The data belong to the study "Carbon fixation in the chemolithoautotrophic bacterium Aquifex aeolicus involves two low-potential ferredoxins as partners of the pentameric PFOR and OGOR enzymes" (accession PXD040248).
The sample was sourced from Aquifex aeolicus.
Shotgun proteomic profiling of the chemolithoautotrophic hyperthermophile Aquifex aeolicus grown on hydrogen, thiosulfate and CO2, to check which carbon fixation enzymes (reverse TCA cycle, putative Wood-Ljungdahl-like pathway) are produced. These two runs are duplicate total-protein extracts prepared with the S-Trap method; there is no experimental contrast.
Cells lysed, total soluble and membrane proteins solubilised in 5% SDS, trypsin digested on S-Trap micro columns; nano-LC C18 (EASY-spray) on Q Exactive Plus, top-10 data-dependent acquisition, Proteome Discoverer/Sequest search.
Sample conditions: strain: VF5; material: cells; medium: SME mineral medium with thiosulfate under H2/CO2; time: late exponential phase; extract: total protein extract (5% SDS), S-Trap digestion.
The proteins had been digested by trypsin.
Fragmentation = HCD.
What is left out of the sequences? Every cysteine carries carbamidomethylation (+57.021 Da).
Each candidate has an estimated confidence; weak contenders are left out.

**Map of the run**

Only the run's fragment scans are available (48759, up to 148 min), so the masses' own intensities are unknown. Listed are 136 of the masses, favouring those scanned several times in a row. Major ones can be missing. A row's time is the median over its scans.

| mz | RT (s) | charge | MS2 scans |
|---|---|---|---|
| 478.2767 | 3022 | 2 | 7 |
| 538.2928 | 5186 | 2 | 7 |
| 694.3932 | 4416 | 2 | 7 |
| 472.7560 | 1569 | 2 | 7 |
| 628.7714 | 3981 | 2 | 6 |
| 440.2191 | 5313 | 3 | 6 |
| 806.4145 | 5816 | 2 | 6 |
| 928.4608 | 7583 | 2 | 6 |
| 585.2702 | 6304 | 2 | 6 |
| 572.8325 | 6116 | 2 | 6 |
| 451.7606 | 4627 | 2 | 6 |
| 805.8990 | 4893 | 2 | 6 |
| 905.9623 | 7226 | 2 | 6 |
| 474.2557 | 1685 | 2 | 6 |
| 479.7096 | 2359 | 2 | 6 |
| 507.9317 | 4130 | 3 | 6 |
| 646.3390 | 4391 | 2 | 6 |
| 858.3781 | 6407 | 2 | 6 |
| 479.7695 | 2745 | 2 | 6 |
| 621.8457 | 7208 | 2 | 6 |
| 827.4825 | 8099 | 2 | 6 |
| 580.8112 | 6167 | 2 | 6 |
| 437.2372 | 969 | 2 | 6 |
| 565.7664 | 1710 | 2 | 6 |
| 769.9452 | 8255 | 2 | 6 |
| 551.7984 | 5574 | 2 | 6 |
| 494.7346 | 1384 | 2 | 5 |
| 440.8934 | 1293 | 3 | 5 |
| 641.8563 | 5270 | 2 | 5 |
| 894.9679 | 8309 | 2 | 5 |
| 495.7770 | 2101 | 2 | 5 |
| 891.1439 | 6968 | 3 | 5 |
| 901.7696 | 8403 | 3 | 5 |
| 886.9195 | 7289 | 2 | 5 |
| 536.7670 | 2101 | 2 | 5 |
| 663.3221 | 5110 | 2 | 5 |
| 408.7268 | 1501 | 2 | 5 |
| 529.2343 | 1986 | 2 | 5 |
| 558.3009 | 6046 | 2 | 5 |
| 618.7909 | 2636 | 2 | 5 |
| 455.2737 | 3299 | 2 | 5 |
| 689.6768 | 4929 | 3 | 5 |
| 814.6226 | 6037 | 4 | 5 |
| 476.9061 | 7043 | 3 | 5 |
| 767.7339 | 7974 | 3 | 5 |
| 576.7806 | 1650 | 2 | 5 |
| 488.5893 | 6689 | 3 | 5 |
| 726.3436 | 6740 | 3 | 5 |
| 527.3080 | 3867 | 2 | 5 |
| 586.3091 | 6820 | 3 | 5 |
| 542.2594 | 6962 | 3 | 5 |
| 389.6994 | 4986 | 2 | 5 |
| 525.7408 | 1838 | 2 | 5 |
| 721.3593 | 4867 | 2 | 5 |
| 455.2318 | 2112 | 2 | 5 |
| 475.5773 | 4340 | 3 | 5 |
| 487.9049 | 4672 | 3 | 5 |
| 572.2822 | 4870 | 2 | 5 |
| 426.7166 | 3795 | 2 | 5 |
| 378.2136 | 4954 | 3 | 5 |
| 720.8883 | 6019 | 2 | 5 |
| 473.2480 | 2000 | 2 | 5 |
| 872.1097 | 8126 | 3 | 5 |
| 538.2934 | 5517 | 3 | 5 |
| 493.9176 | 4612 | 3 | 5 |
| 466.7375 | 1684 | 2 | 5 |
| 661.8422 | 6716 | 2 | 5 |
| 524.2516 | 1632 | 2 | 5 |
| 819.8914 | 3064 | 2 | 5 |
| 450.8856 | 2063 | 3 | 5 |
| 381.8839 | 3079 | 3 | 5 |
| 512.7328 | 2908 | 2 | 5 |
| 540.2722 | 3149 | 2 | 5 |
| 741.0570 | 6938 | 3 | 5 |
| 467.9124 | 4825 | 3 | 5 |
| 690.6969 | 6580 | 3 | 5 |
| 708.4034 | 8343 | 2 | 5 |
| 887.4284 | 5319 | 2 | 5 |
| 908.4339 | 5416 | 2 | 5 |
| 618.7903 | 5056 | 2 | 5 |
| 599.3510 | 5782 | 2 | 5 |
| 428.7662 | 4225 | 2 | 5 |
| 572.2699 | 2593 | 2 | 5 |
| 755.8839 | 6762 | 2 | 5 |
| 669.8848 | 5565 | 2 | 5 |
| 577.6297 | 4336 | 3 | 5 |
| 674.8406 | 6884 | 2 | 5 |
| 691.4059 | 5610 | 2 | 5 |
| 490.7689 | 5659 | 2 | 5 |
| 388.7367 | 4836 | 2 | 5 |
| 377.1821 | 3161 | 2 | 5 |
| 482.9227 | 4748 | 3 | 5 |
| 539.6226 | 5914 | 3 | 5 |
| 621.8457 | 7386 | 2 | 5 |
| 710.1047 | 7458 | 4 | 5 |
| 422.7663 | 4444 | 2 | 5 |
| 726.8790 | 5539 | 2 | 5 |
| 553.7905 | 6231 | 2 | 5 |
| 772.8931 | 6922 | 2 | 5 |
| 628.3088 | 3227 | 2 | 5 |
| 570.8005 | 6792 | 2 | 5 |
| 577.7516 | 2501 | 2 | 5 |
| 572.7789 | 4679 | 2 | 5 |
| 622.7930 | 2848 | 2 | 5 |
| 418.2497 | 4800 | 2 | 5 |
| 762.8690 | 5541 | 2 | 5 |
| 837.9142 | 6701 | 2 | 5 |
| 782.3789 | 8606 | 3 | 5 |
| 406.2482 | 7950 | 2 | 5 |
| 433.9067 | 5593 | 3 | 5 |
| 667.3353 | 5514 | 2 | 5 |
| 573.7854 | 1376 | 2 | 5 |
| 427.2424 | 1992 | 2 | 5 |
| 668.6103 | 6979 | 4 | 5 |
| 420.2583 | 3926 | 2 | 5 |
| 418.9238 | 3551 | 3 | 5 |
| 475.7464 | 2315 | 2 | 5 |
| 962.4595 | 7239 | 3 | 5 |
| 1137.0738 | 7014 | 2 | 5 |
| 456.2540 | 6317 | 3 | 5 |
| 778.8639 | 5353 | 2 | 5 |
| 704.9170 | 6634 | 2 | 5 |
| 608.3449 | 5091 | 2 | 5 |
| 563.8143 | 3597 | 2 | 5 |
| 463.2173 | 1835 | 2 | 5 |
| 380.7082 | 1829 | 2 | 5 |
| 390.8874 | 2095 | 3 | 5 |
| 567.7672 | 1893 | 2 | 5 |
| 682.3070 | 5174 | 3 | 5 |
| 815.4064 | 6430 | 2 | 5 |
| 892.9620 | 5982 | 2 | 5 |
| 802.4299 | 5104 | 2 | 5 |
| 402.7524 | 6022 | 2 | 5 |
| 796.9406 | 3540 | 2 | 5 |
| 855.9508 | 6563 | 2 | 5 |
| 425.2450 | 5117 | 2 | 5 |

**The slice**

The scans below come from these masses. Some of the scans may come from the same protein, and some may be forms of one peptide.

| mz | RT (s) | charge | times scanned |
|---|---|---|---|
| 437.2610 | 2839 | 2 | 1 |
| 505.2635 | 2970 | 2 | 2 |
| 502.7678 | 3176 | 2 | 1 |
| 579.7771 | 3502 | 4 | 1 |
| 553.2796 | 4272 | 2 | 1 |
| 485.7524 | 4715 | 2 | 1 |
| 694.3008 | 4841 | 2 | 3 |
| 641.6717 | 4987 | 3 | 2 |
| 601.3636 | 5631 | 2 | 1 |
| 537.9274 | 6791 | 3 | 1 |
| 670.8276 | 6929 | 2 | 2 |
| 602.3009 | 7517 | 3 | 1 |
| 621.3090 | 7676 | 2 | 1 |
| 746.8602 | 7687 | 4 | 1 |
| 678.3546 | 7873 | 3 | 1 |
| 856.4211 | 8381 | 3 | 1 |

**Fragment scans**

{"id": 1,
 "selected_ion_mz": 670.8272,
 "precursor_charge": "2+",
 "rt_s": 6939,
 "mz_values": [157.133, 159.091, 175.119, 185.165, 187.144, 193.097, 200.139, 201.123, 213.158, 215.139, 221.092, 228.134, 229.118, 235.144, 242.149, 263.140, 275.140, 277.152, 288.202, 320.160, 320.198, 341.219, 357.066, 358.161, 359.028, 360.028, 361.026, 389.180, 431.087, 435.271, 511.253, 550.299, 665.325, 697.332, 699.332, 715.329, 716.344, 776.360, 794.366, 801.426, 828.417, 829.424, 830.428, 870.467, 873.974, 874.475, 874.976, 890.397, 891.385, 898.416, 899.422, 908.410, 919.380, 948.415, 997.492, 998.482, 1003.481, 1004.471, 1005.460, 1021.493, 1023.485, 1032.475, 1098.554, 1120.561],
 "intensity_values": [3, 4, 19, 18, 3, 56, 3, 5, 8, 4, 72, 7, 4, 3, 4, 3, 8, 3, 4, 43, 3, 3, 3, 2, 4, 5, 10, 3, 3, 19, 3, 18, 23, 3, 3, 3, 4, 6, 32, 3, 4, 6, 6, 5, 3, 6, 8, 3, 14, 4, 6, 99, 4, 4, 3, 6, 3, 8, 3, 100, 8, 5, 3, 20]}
Fragment matches: y8 1021.493, y7 908.410, b2 221.092, a2 193.097, b3 320.160, y6 794.366, y5 665.325, y9 1120.561, y3 435.271, y1 175.119, y4 550.299, internal-VL-CO 185.165, y7-NH3 891.385, internal-VL 213.158, y8-NH3 1004.471, internal-LN 228.134, y6-H2O 776.360, y2 288.202, internal-YV-CO 235.144, internal-YV 263.140, y8^2 511.253, y7-H2O 890.397, internal-LN-CO 200.139, y8-H2O 1003.481
Leading candidate: GYVLNEDDFIR (99%)
Protein: Oxygen-independent coproporphyrinogen III oxidase (hemN, O67886)

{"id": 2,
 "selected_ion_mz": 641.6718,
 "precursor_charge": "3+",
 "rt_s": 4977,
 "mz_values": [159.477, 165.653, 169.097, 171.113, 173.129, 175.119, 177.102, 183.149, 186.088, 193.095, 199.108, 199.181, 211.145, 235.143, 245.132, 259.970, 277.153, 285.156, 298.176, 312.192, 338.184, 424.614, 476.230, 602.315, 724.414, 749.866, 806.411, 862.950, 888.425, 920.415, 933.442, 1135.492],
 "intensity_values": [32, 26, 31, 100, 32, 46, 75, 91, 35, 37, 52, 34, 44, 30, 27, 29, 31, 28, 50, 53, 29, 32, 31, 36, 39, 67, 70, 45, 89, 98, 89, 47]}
Fragment matches: a2 171.113, y8 920.415, y14^2 806.411, y13^2 749.866, b3 312.192, b2 199.108, y10 1135.492, y15^2 862.950, internal-IHS 338.184
Leading candidate: TPIILIHSQPTMDSQNK (90%)
Protein: NurA domain-containing protein (aq_977, O67105)

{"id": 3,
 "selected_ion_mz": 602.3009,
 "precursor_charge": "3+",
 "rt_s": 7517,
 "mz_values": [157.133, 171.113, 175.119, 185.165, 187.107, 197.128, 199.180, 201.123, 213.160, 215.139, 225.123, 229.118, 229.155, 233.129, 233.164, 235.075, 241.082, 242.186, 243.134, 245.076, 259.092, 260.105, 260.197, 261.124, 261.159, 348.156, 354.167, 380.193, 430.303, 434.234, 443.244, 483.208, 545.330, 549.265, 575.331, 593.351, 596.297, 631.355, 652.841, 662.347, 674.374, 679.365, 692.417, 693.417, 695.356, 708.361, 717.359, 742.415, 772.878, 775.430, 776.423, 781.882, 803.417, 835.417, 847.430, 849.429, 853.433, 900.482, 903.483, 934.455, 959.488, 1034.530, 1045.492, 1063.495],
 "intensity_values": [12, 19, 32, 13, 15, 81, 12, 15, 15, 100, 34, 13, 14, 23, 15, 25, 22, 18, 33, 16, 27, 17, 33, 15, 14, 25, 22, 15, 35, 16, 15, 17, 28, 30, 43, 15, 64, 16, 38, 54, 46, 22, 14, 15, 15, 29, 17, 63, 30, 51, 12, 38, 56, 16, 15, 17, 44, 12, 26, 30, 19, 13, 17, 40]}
Fragment matches: a2 215.139, y10^2 596.297, y7 803.417, y6 674.374, b7-H2O 853.433, y9 1063.495, y13^2 781.882, y11^2 652.841, y4 430.303, b2-H2O 225.123, b2 243.134, y2 260.197, y13-H2O^2 772.878, y8 934.455, y12-H2O^2 708.361, y5 545.330, internal-EE 259.092, internal-EE-H2O 241.082, b3-H2O 354.167, y2-H2O 242.186, y12^2 717.359, b4-H2O 483.208, y9-H2O 1045.492, internal-ED 245.076
Leading candidate: ELEELKEMEEDGLIK (99%)
Protein: Oxygen-independent coproporphyrinogen III oxidase (hemN, O67886)
Likely also present: GLMQLIDSTAR, 2+, precursor 602.82. Ions: b2 171.113, y1 175.119, y4 434.234, y5 549.265, y6 662.347, y7 775.430, y8 903.483, b9 959.488, y9 1034.530

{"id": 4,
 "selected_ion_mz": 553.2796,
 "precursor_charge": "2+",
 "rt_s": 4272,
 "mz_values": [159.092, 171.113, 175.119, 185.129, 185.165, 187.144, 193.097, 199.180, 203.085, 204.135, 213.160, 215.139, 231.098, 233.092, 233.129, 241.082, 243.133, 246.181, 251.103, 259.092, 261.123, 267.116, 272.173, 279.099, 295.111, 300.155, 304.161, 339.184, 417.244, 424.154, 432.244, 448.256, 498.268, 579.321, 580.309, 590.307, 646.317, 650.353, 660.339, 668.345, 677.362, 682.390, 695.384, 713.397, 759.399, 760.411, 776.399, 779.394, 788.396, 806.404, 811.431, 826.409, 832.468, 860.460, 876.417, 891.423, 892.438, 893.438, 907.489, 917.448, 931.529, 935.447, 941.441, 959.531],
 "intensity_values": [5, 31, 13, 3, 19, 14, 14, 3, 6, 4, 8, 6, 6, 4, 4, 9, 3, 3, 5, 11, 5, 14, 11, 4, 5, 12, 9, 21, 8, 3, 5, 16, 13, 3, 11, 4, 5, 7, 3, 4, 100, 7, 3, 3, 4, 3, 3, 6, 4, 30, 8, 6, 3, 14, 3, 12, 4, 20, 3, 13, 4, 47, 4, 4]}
Fragment matches: y5 677.362, y7 935.447, b2 171.113, y6 806.404, y5^2 339.184, y1 175.119, b3 300.155, internal-EE 259.092, y4 580.309, internal-EE-H2O 241.082, y2 304.161, y3 417.244, internal-EE-CO 231.098, internal-IE-CO 215.139, internal-PY 261.123, y6-H2O 788.396, internal-PY-CO 233.129, y5-NH3 660.339, internal-IE 243.133
Leading candidate: GIEEPYLER (99%)
Protein: Oxygen-independent coproporphyrinogen III oxidase (hemN, O67886)

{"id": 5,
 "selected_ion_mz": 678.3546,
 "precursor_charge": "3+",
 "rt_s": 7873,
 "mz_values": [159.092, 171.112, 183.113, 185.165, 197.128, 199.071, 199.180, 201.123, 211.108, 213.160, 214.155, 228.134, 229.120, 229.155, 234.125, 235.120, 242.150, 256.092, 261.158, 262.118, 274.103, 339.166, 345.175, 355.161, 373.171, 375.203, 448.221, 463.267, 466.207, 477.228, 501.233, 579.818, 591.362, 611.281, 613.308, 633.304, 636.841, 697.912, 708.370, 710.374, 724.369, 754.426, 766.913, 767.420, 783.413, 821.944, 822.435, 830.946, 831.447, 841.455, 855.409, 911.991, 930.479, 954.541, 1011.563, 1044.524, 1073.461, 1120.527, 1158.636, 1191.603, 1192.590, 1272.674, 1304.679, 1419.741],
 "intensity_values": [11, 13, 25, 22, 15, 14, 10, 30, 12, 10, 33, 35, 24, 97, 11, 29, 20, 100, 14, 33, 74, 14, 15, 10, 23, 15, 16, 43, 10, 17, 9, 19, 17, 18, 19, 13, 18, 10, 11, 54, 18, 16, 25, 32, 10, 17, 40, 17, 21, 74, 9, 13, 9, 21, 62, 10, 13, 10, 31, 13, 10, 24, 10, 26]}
Fragment matches: none made
Leading candidate: no reliable match

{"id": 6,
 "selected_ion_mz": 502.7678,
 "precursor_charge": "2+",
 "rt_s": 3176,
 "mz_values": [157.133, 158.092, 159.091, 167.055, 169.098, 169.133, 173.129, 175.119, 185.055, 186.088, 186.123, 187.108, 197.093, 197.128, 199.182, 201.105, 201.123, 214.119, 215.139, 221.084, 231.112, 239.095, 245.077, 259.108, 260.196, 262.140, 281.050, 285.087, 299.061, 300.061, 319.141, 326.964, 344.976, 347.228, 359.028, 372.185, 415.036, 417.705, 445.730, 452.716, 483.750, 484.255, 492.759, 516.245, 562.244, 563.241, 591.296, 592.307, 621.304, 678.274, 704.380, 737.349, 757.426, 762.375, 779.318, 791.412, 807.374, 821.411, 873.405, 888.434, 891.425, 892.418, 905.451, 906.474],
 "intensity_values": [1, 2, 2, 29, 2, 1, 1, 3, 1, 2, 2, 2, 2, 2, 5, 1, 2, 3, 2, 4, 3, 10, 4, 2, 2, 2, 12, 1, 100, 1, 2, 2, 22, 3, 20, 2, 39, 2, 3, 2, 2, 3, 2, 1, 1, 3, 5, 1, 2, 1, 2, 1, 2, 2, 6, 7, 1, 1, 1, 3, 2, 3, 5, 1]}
Fragment matches: y7 791.412, y5 591.296, y8 905.451, b2 214.119, y8-NH3 888.434, y3 347.228, b2-NH3 197.093, y2 260.196, y6 704.380, a2 186.123
Leading candidate: VNSLEDSLK (90%)
Protein: NurA domain-containing protein (aq_977, O67105)

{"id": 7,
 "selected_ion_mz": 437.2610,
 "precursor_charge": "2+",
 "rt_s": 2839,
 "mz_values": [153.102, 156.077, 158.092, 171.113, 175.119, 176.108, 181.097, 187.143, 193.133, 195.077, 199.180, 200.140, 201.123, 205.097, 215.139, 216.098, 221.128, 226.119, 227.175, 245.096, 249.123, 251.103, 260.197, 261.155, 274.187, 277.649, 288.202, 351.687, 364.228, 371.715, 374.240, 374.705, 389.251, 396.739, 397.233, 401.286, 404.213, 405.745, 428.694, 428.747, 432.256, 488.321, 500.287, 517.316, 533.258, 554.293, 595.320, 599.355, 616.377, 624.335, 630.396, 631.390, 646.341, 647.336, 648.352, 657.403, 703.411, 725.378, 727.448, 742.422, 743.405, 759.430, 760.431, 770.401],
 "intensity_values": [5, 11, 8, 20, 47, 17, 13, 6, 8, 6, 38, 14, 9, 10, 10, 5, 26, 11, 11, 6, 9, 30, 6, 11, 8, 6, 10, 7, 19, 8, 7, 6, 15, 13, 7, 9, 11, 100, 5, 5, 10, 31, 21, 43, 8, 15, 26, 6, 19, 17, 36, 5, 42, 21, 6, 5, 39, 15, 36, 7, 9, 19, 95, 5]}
Fragment matches: y7 760.431, y1 175.119, y6 703.411, y4 488.321, b2 171.113, y5 616.377, y2 288.202, y3 401.286, y7-NH3 743.405, y1-NH3 158.092, y7-H2O^2 371.715, y7-H2O 742.422, y5-NH3 599.355, b2-H2O 153.102, prec-NH3^2 428.747
Leading candidate: LGSQSLIR (99%)
Protein: NurA domain-containing protein (aq_977, O67105)

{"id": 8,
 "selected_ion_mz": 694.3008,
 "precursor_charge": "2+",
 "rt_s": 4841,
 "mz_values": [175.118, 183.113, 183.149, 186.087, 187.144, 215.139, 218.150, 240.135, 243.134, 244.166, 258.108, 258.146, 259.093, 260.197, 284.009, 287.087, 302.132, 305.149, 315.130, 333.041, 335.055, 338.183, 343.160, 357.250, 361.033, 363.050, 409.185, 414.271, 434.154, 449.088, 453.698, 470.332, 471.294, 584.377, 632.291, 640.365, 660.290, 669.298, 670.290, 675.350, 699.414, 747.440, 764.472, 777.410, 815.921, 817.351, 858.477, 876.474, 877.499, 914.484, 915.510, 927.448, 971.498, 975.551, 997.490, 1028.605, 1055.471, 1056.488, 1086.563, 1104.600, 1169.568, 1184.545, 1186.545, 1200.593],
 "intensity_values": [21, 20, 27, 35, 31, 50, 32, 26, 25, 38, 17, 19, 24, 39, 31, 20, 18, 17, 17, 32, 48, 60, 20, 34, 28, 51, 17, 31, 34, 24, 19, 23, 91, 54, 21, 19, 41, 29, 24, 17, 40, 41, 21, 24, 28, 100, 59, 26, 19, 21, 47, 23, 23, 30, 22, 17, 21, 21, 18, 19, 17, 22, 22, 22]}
Fragment matches: none made
Leading candidate: unknown

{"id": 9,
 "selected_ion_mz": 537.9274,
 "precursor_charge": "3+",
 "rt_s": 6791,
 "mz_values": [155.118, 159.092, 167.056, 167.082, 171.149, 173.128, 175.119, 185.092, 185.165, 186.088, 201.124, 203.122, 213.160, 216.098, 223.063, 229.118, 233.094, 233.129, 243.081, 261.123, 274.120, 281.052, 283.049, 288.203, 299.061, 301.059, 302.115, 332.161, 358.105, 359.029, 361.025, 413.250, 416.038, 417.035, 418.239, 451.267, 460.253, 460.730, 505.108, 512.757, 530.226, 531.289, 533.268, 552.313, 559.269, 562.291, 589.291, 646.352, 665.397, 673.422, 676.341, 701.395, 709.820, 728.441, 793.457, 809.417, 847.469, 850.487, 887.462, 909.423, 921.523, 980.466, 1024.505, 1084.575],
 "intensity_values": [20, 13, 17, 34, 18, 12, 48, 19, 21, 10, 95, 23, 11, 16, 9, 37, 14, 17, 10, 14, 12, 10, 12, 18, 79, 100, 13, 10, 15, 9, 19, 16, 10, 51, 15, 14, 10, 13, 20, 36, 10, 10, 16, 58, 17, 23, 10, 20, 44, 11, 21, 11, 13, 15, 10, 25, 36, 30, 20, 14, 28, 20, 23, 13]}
Fragment matches: y1 175.119, y8^2 512.757, y6 809.417, y8 1024.505, y9^2 562.291, y11^2 676.341, y5 646.352, y4 533.268, y3 418.239, b3-H2O 358.105, a2 233.094, y7-NH3^2 460.730, b2-H2O 243.081
Leading candidate: EMDLVSQYLDKDR (99%)
Protein: Oxygen-independent coproporphyrinogen III oxidase (hemN, O67886)
Likely also present: VMSDPYAGQLTYIR, 3+, precursor 538.60. Ions: y2 288.203, y3 451.267, b5 530.226, y4 552.313, y5 665.397, y6 793.457, y9 1084.575

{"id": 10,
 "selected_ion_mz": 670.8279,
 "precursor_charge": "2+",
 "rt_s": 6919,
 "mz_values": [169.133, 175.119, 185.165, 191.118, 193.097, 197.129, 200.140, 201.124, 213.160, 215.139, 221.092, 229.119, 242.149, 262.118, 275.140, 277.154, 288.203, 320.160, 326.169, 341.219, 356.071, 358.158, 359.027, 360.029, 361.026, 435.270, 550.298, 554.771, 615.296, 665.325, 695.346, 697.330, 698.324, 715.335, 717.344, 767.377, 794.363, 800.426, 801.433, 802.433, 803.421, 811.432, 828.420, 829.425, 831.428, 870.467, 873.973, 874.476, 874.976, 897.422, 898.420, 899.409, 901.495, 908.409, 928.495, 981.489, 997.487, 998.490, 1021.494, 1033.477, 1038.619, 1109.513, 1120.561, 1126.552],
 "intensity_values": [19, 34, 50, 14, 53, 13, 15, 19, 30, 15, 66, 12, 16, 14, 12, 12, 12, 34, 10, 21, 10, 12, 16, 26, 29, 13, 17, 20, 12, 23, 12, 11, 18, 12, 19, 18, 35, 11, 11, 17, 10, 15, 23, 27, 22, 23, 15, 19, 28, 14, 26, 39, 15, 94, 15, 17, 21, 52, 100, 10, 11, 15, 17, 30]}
The same precursor as scan 1 and at about the same time. Recurring here: that scan's y2, y3, y4, y5, y6, y7, y8 and y9.
Fragment matches: y8 1021.494, y7 908.409, b2 221.092, a2 193.097, y6 794.363, b3 320.160, y1 175.119, y5 665.325, y9 1120.561, y4 550.298, y3 435.270, y2 288.203
Leading candidate: GYVLNEDDFIR (99%)
Protein: Oxygen-independent coproporphyrinogen III oxidase (hemN, O67886)

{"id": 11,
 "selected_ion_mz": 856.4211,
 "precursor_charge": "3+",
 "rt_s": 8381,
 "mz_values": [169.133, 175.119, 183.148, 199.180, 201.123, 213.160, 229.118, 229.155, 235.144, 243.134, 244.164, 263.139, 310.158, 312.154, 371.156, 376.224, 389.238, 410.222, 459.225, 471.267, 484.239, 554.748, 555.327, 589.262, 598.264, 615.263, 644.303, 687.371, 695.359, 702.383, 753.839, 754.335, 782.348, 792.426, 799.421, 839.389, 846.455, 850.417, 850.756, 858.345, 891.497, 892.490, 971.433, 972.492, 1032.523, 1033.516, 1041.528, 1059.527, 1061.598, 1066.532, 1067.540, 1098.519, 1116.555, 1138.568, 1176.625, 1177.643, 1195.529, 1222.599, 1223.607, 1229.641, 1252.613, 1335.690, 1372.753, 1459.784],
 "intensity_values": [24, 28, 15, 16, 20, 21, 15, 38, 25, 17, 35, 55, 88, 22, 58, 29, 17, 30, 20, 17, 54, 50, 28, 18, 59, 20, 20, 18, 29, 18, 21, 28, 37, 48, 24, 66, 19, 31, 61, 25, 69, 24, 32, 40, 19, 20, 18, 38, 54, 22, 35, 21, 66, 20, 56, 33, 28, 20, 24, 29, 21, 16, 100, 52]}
Fragment matches: none made
Leading candidate: no confident match

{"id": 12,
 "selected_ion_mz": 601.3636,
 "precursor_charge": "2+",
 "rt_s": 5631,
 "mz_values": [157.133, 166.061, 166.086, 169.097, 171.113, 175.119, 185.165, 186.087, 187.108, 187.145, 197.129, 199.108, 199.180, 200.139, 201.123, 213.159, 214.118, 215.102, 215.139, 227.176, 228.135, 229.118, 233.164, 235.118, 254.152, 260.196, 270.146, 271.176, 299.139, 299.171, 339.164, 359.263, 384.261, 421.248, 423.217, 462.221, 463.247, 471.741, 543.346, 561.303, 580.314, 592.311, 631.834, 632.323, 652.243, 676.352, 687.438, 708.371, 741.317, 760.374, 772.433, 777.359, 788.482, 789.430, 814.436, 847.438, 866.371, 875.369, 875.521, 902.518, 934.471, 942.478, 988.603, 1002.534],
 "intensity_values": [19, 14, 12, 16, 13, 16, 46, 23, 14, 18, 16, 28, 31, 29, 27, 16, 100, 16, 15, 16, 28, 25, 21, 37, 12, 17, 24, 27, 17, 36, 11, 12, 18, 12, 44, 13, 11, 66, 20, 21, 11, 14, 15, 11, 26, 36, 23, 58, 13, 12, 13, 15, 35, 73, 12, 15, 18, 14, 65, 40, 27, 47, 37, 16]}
Fragment matches: b2 214.118, y9 875.521, y10 988.603, y8 788.482, y7 687.438, y2 260.196, y3 359.263
Leading candidate: VNLSTSGALVLK (99%)
Protein: Phosphohistidine phosphatase SixA (aq_1173, O67234)
Likely also present: GGALILTEEGIK, 2+, precursor 600.85. Ions: b3 186.087, b4 299.171, y6 676.352, y7 789.430, y8 902.518

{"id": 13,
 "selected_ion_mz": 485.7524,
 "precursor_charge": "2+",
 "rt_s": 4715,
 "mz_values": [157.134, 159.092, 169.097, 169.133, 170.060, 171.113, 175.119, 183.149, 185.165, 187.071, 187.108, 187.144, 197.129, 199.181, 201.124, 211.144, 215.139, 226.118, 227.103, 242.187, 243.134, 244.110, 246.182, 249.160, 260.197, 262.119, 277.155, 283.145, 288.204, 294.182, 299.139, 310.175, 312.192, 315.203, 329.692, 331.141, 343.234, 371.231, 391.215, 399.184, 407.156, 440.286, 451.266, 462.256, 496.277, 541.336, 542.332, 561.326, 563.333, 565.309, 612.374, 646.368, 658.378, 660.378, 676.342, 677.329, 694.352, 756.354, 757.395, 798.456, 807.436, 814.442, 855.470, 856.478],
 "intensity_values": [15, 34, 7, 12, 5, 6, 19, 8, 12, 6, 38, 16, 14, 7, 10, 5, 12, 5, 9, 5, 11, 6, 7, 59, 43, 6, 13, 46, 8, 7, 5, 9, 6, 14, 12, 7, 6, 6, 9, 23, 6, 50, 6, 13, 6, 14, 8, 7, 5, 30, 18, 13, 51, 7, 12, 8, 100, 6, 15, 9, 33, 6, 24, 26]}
Fragment matches: y5 694.352, a2 249.160, y6 807.436, y4 565.309, y1 175.119, b2 277.155, y5-H2O 676.342, y2 288.204, y5-NH3 677.329, y3 451.266, internal-ENY 407.156
Leading candidate: YLENYLR (99%)
Protein: NurA domain-containing protein (aq_977, O67105)
Likely also present: IGWATPPVK, 2+, precursor 484.78. Ions: b2 171.113, y2 246.182, y3 343.234, y4 440.286, y5 541.336, y6 612.374, y7 798.456, y8 855.470

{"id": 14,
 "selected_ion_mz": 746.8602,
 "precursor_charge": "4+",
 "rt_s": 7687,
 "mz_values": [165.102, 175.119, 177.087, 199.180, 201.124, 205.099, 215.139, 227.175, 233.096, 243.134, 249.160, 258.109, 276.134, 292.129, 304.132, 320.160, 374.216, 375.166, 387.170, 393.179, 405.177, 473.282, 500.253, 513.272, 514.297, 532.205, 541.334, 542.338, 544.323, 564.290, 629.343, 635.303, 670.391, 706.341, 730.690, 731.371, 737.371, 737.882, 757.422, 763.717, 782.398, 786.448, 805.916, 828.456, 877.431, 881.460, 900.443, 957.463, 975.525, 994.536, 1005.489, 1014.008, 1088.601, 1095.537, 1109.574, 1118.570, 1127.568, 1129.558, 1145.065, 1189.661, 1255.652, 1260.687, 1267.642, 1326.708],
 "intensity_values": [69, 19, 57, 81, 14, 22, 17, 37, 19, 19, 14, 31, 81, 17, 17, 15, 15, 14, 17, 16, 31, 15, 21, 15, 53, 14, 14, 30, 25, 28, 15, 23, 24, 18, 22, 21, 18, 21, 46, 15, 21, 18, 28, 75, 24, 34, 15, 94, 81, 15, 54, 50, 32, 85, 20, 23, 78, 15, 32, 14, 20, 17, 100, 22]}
Fragment matches: y17^2 957.463, y19^2 1095.537, b2 276.134, y10 1127.568, y18-NH3^2 1005.489, y18^2 1014.008, y20^2 1145.065, internal-EAG 258.109, b3 405.177, y10^2 564.290, y14^2 805.916, y5 544.323, y12 1326.708, y19^3 730.690, y11 1255.652, y10-H2O 1109.574, y1 175.119, y7 786.448, internal-AGY 292.129, b3-H2O 387.170, y20^3 763.717, y4 473.282, internal-GYV 320.160, y3 374.216
Leading candidate: FQEAGYVYIGMDHFAKPEDELAVAQR (99%)
Protein: Oxygen-independent coproporphyrinogen III oxidase (hemN, O67886)

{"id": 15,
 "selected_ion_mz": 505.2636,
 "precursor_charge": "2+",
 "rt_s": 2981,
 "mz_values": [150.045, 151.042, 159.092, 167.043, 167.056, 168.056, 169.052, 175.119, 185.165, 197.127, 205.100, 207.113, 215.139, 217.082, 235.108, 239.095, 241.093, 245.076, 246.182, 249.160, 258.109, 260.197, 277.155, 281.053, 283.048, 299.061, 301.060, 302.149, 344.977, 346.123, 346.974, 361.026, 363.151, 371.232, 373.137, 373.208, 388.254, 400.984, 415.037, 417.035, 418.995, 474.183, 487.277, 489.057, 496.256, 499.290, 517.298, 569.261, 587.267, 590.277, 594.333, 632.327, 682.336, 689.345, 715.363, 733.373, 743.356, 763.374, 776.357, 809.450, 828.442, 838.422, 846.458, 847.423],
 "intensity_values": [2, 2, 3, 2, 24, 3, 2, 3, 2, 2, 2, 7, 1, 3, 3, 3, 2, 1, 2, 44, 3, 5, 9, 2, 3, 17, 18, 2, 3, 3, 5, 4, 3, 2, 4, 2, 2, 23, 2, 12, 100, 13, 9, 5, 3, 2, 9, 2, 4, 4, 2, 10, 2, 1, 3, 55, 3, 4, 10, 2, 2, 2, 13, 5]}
Fragment matches: y6 733.373, a2 249.160, internal-TDEQ 474.183, y7 846.458, y5 632.327, y4 517.298, b2 277.155, y2 260.197, internal-DEQ 373.137, prec-H2O^2 496.256, y6-H2O 715.363, internal-TDE 346.123, y7-H2O 828.442, y3 388.254, y3-NH3 371.232, y4-H2O 499.290
Leading candidate: YLTDEQIK (99%)
Protein: Oxygen-independent coproporphyrinogen III oxidase (hemN, O67886)

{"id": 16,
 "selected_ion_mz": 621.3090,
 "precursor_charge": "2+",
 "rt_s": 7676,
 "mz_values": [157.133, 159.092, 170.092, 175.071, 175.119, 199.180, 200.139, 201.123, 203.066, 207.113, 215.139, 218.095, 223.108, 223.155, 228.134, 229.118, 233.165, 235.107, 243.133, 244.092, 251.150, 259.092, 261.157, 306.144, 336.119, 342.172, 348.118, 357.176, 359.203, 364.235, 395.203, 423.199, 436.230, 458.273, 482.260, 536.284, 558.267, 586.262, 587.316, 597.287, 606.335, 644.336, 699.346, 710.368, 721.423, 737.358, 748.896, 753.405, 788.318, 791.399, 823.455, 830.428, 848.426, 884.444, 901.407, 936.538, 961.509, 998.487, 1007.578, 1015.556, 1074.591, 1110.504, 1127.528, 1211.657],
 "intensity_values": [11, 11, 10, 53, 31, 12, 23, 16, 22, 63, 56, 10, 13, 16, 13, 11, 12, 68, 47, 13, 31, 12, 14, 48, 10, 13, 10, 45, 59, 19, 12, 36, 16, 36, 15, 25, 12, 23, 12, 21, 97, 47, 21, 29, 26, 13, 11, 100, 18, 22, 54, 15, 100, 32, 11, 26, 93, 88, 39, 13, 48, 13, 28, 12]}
Fragment matches: y6 753.405, y5 606.335, y8 998.487, a2 215.139, b2 243.133, b3 357.176, y7 884.444, y1 175.119, y9 1127.528, y3 436.230, y9-NH3 1110.504
Leading candidate: IENMFGINFR at M+1 (90%)
Protein: Oxygen-independent coproporphyrinogen III oxidase (hemN, O67886)

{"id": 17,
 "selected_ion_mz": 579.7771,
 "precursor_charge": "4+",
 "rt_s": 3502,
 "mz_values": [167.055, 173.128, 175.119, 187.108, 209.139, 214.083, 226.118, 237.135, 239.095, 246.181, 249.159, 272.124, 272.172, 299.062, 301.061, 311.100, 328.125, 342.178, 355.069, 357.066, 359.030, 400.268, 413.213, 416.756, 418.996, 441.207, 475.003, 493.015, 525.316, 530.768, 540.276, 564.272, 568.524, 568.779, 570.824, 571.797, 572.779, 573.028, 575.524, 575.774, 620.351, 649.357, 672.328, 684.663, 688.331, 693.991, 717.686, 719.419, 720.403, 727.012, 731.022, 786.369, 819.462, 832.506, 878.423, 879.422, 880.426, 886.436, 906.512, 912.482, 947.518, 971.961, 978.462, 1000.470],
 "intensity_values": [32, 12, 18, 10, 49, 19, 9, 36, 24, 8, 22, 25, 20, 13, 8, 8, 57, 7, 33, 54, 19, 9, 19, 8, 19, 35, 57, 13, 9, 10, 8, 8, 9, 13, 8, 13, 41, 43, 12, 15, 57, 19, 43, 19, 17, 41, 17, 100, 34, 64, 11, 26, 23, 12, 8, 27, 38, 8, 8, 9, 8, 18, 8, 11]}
Fragment matches: none made
Leading candidate: unassigned

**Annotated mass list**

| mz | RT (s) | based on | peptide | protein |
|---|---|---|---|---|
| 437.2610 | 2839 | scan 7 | LGSQSLIR | NurA domain-containing protein (O67105) |
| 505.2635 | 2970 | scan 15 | YLTDEQIK | hemN |
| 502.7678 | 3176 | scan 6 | VNSLEDSLK | NurA domain-containing protein (O67105) |
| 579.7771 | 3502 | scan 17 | not assigned | - |
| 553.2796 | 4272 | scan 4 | GIEEPYLER | hemN |
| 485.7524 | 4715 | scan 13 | YLENYLR | NurA domain-containing protein (O67105) |
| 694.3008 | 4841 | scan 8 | not assigned | - |
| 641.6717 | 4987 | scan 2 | TPIILIHSQPTMDSQNK | NurA domain-containing protein (O67105) |
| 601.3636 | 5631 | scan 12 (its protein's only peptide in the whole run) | VNLSTSGALVLK | Phosphohistidine phosphatase SixA (O67234) (rests on one peptide) |
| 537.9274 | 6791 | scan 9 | EMDLVSQYLDKDR | hemN |
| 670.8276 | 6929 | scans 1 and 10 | GYVLNEDDFIR | hemN |
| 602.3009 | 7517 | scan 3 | ELEELKEMEEDGLIK | hemN |
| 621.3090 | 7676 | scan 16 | IENMFGINFR at M+1 | hemN |
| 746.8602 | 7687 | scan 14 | FQEAGYVYIGMDHFAKPEDELAVAQR | hemN |
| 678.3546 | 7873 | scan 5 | not assigned | - |
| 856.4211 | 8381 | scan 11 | not assigned | - |

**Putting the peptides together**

- Scans 1, 3, 4, 9, 10, 14, 15 and 16: 7 peptides of Oxygen-independent coproporphyrinogen III oxidase (hemN, O67886). These scans cover residues 79-87, 91-103, 150-157, 277-302, 360-370, 388-397 and 403-417 of its 456 residues.
- Scans 2, 6, 7 and 13: 4 peptides of NurA domain-containing protein (aq_977, O67105). These scans cover residues 101-109, 224-240, 307-313 and 316-323 of its 334 residues.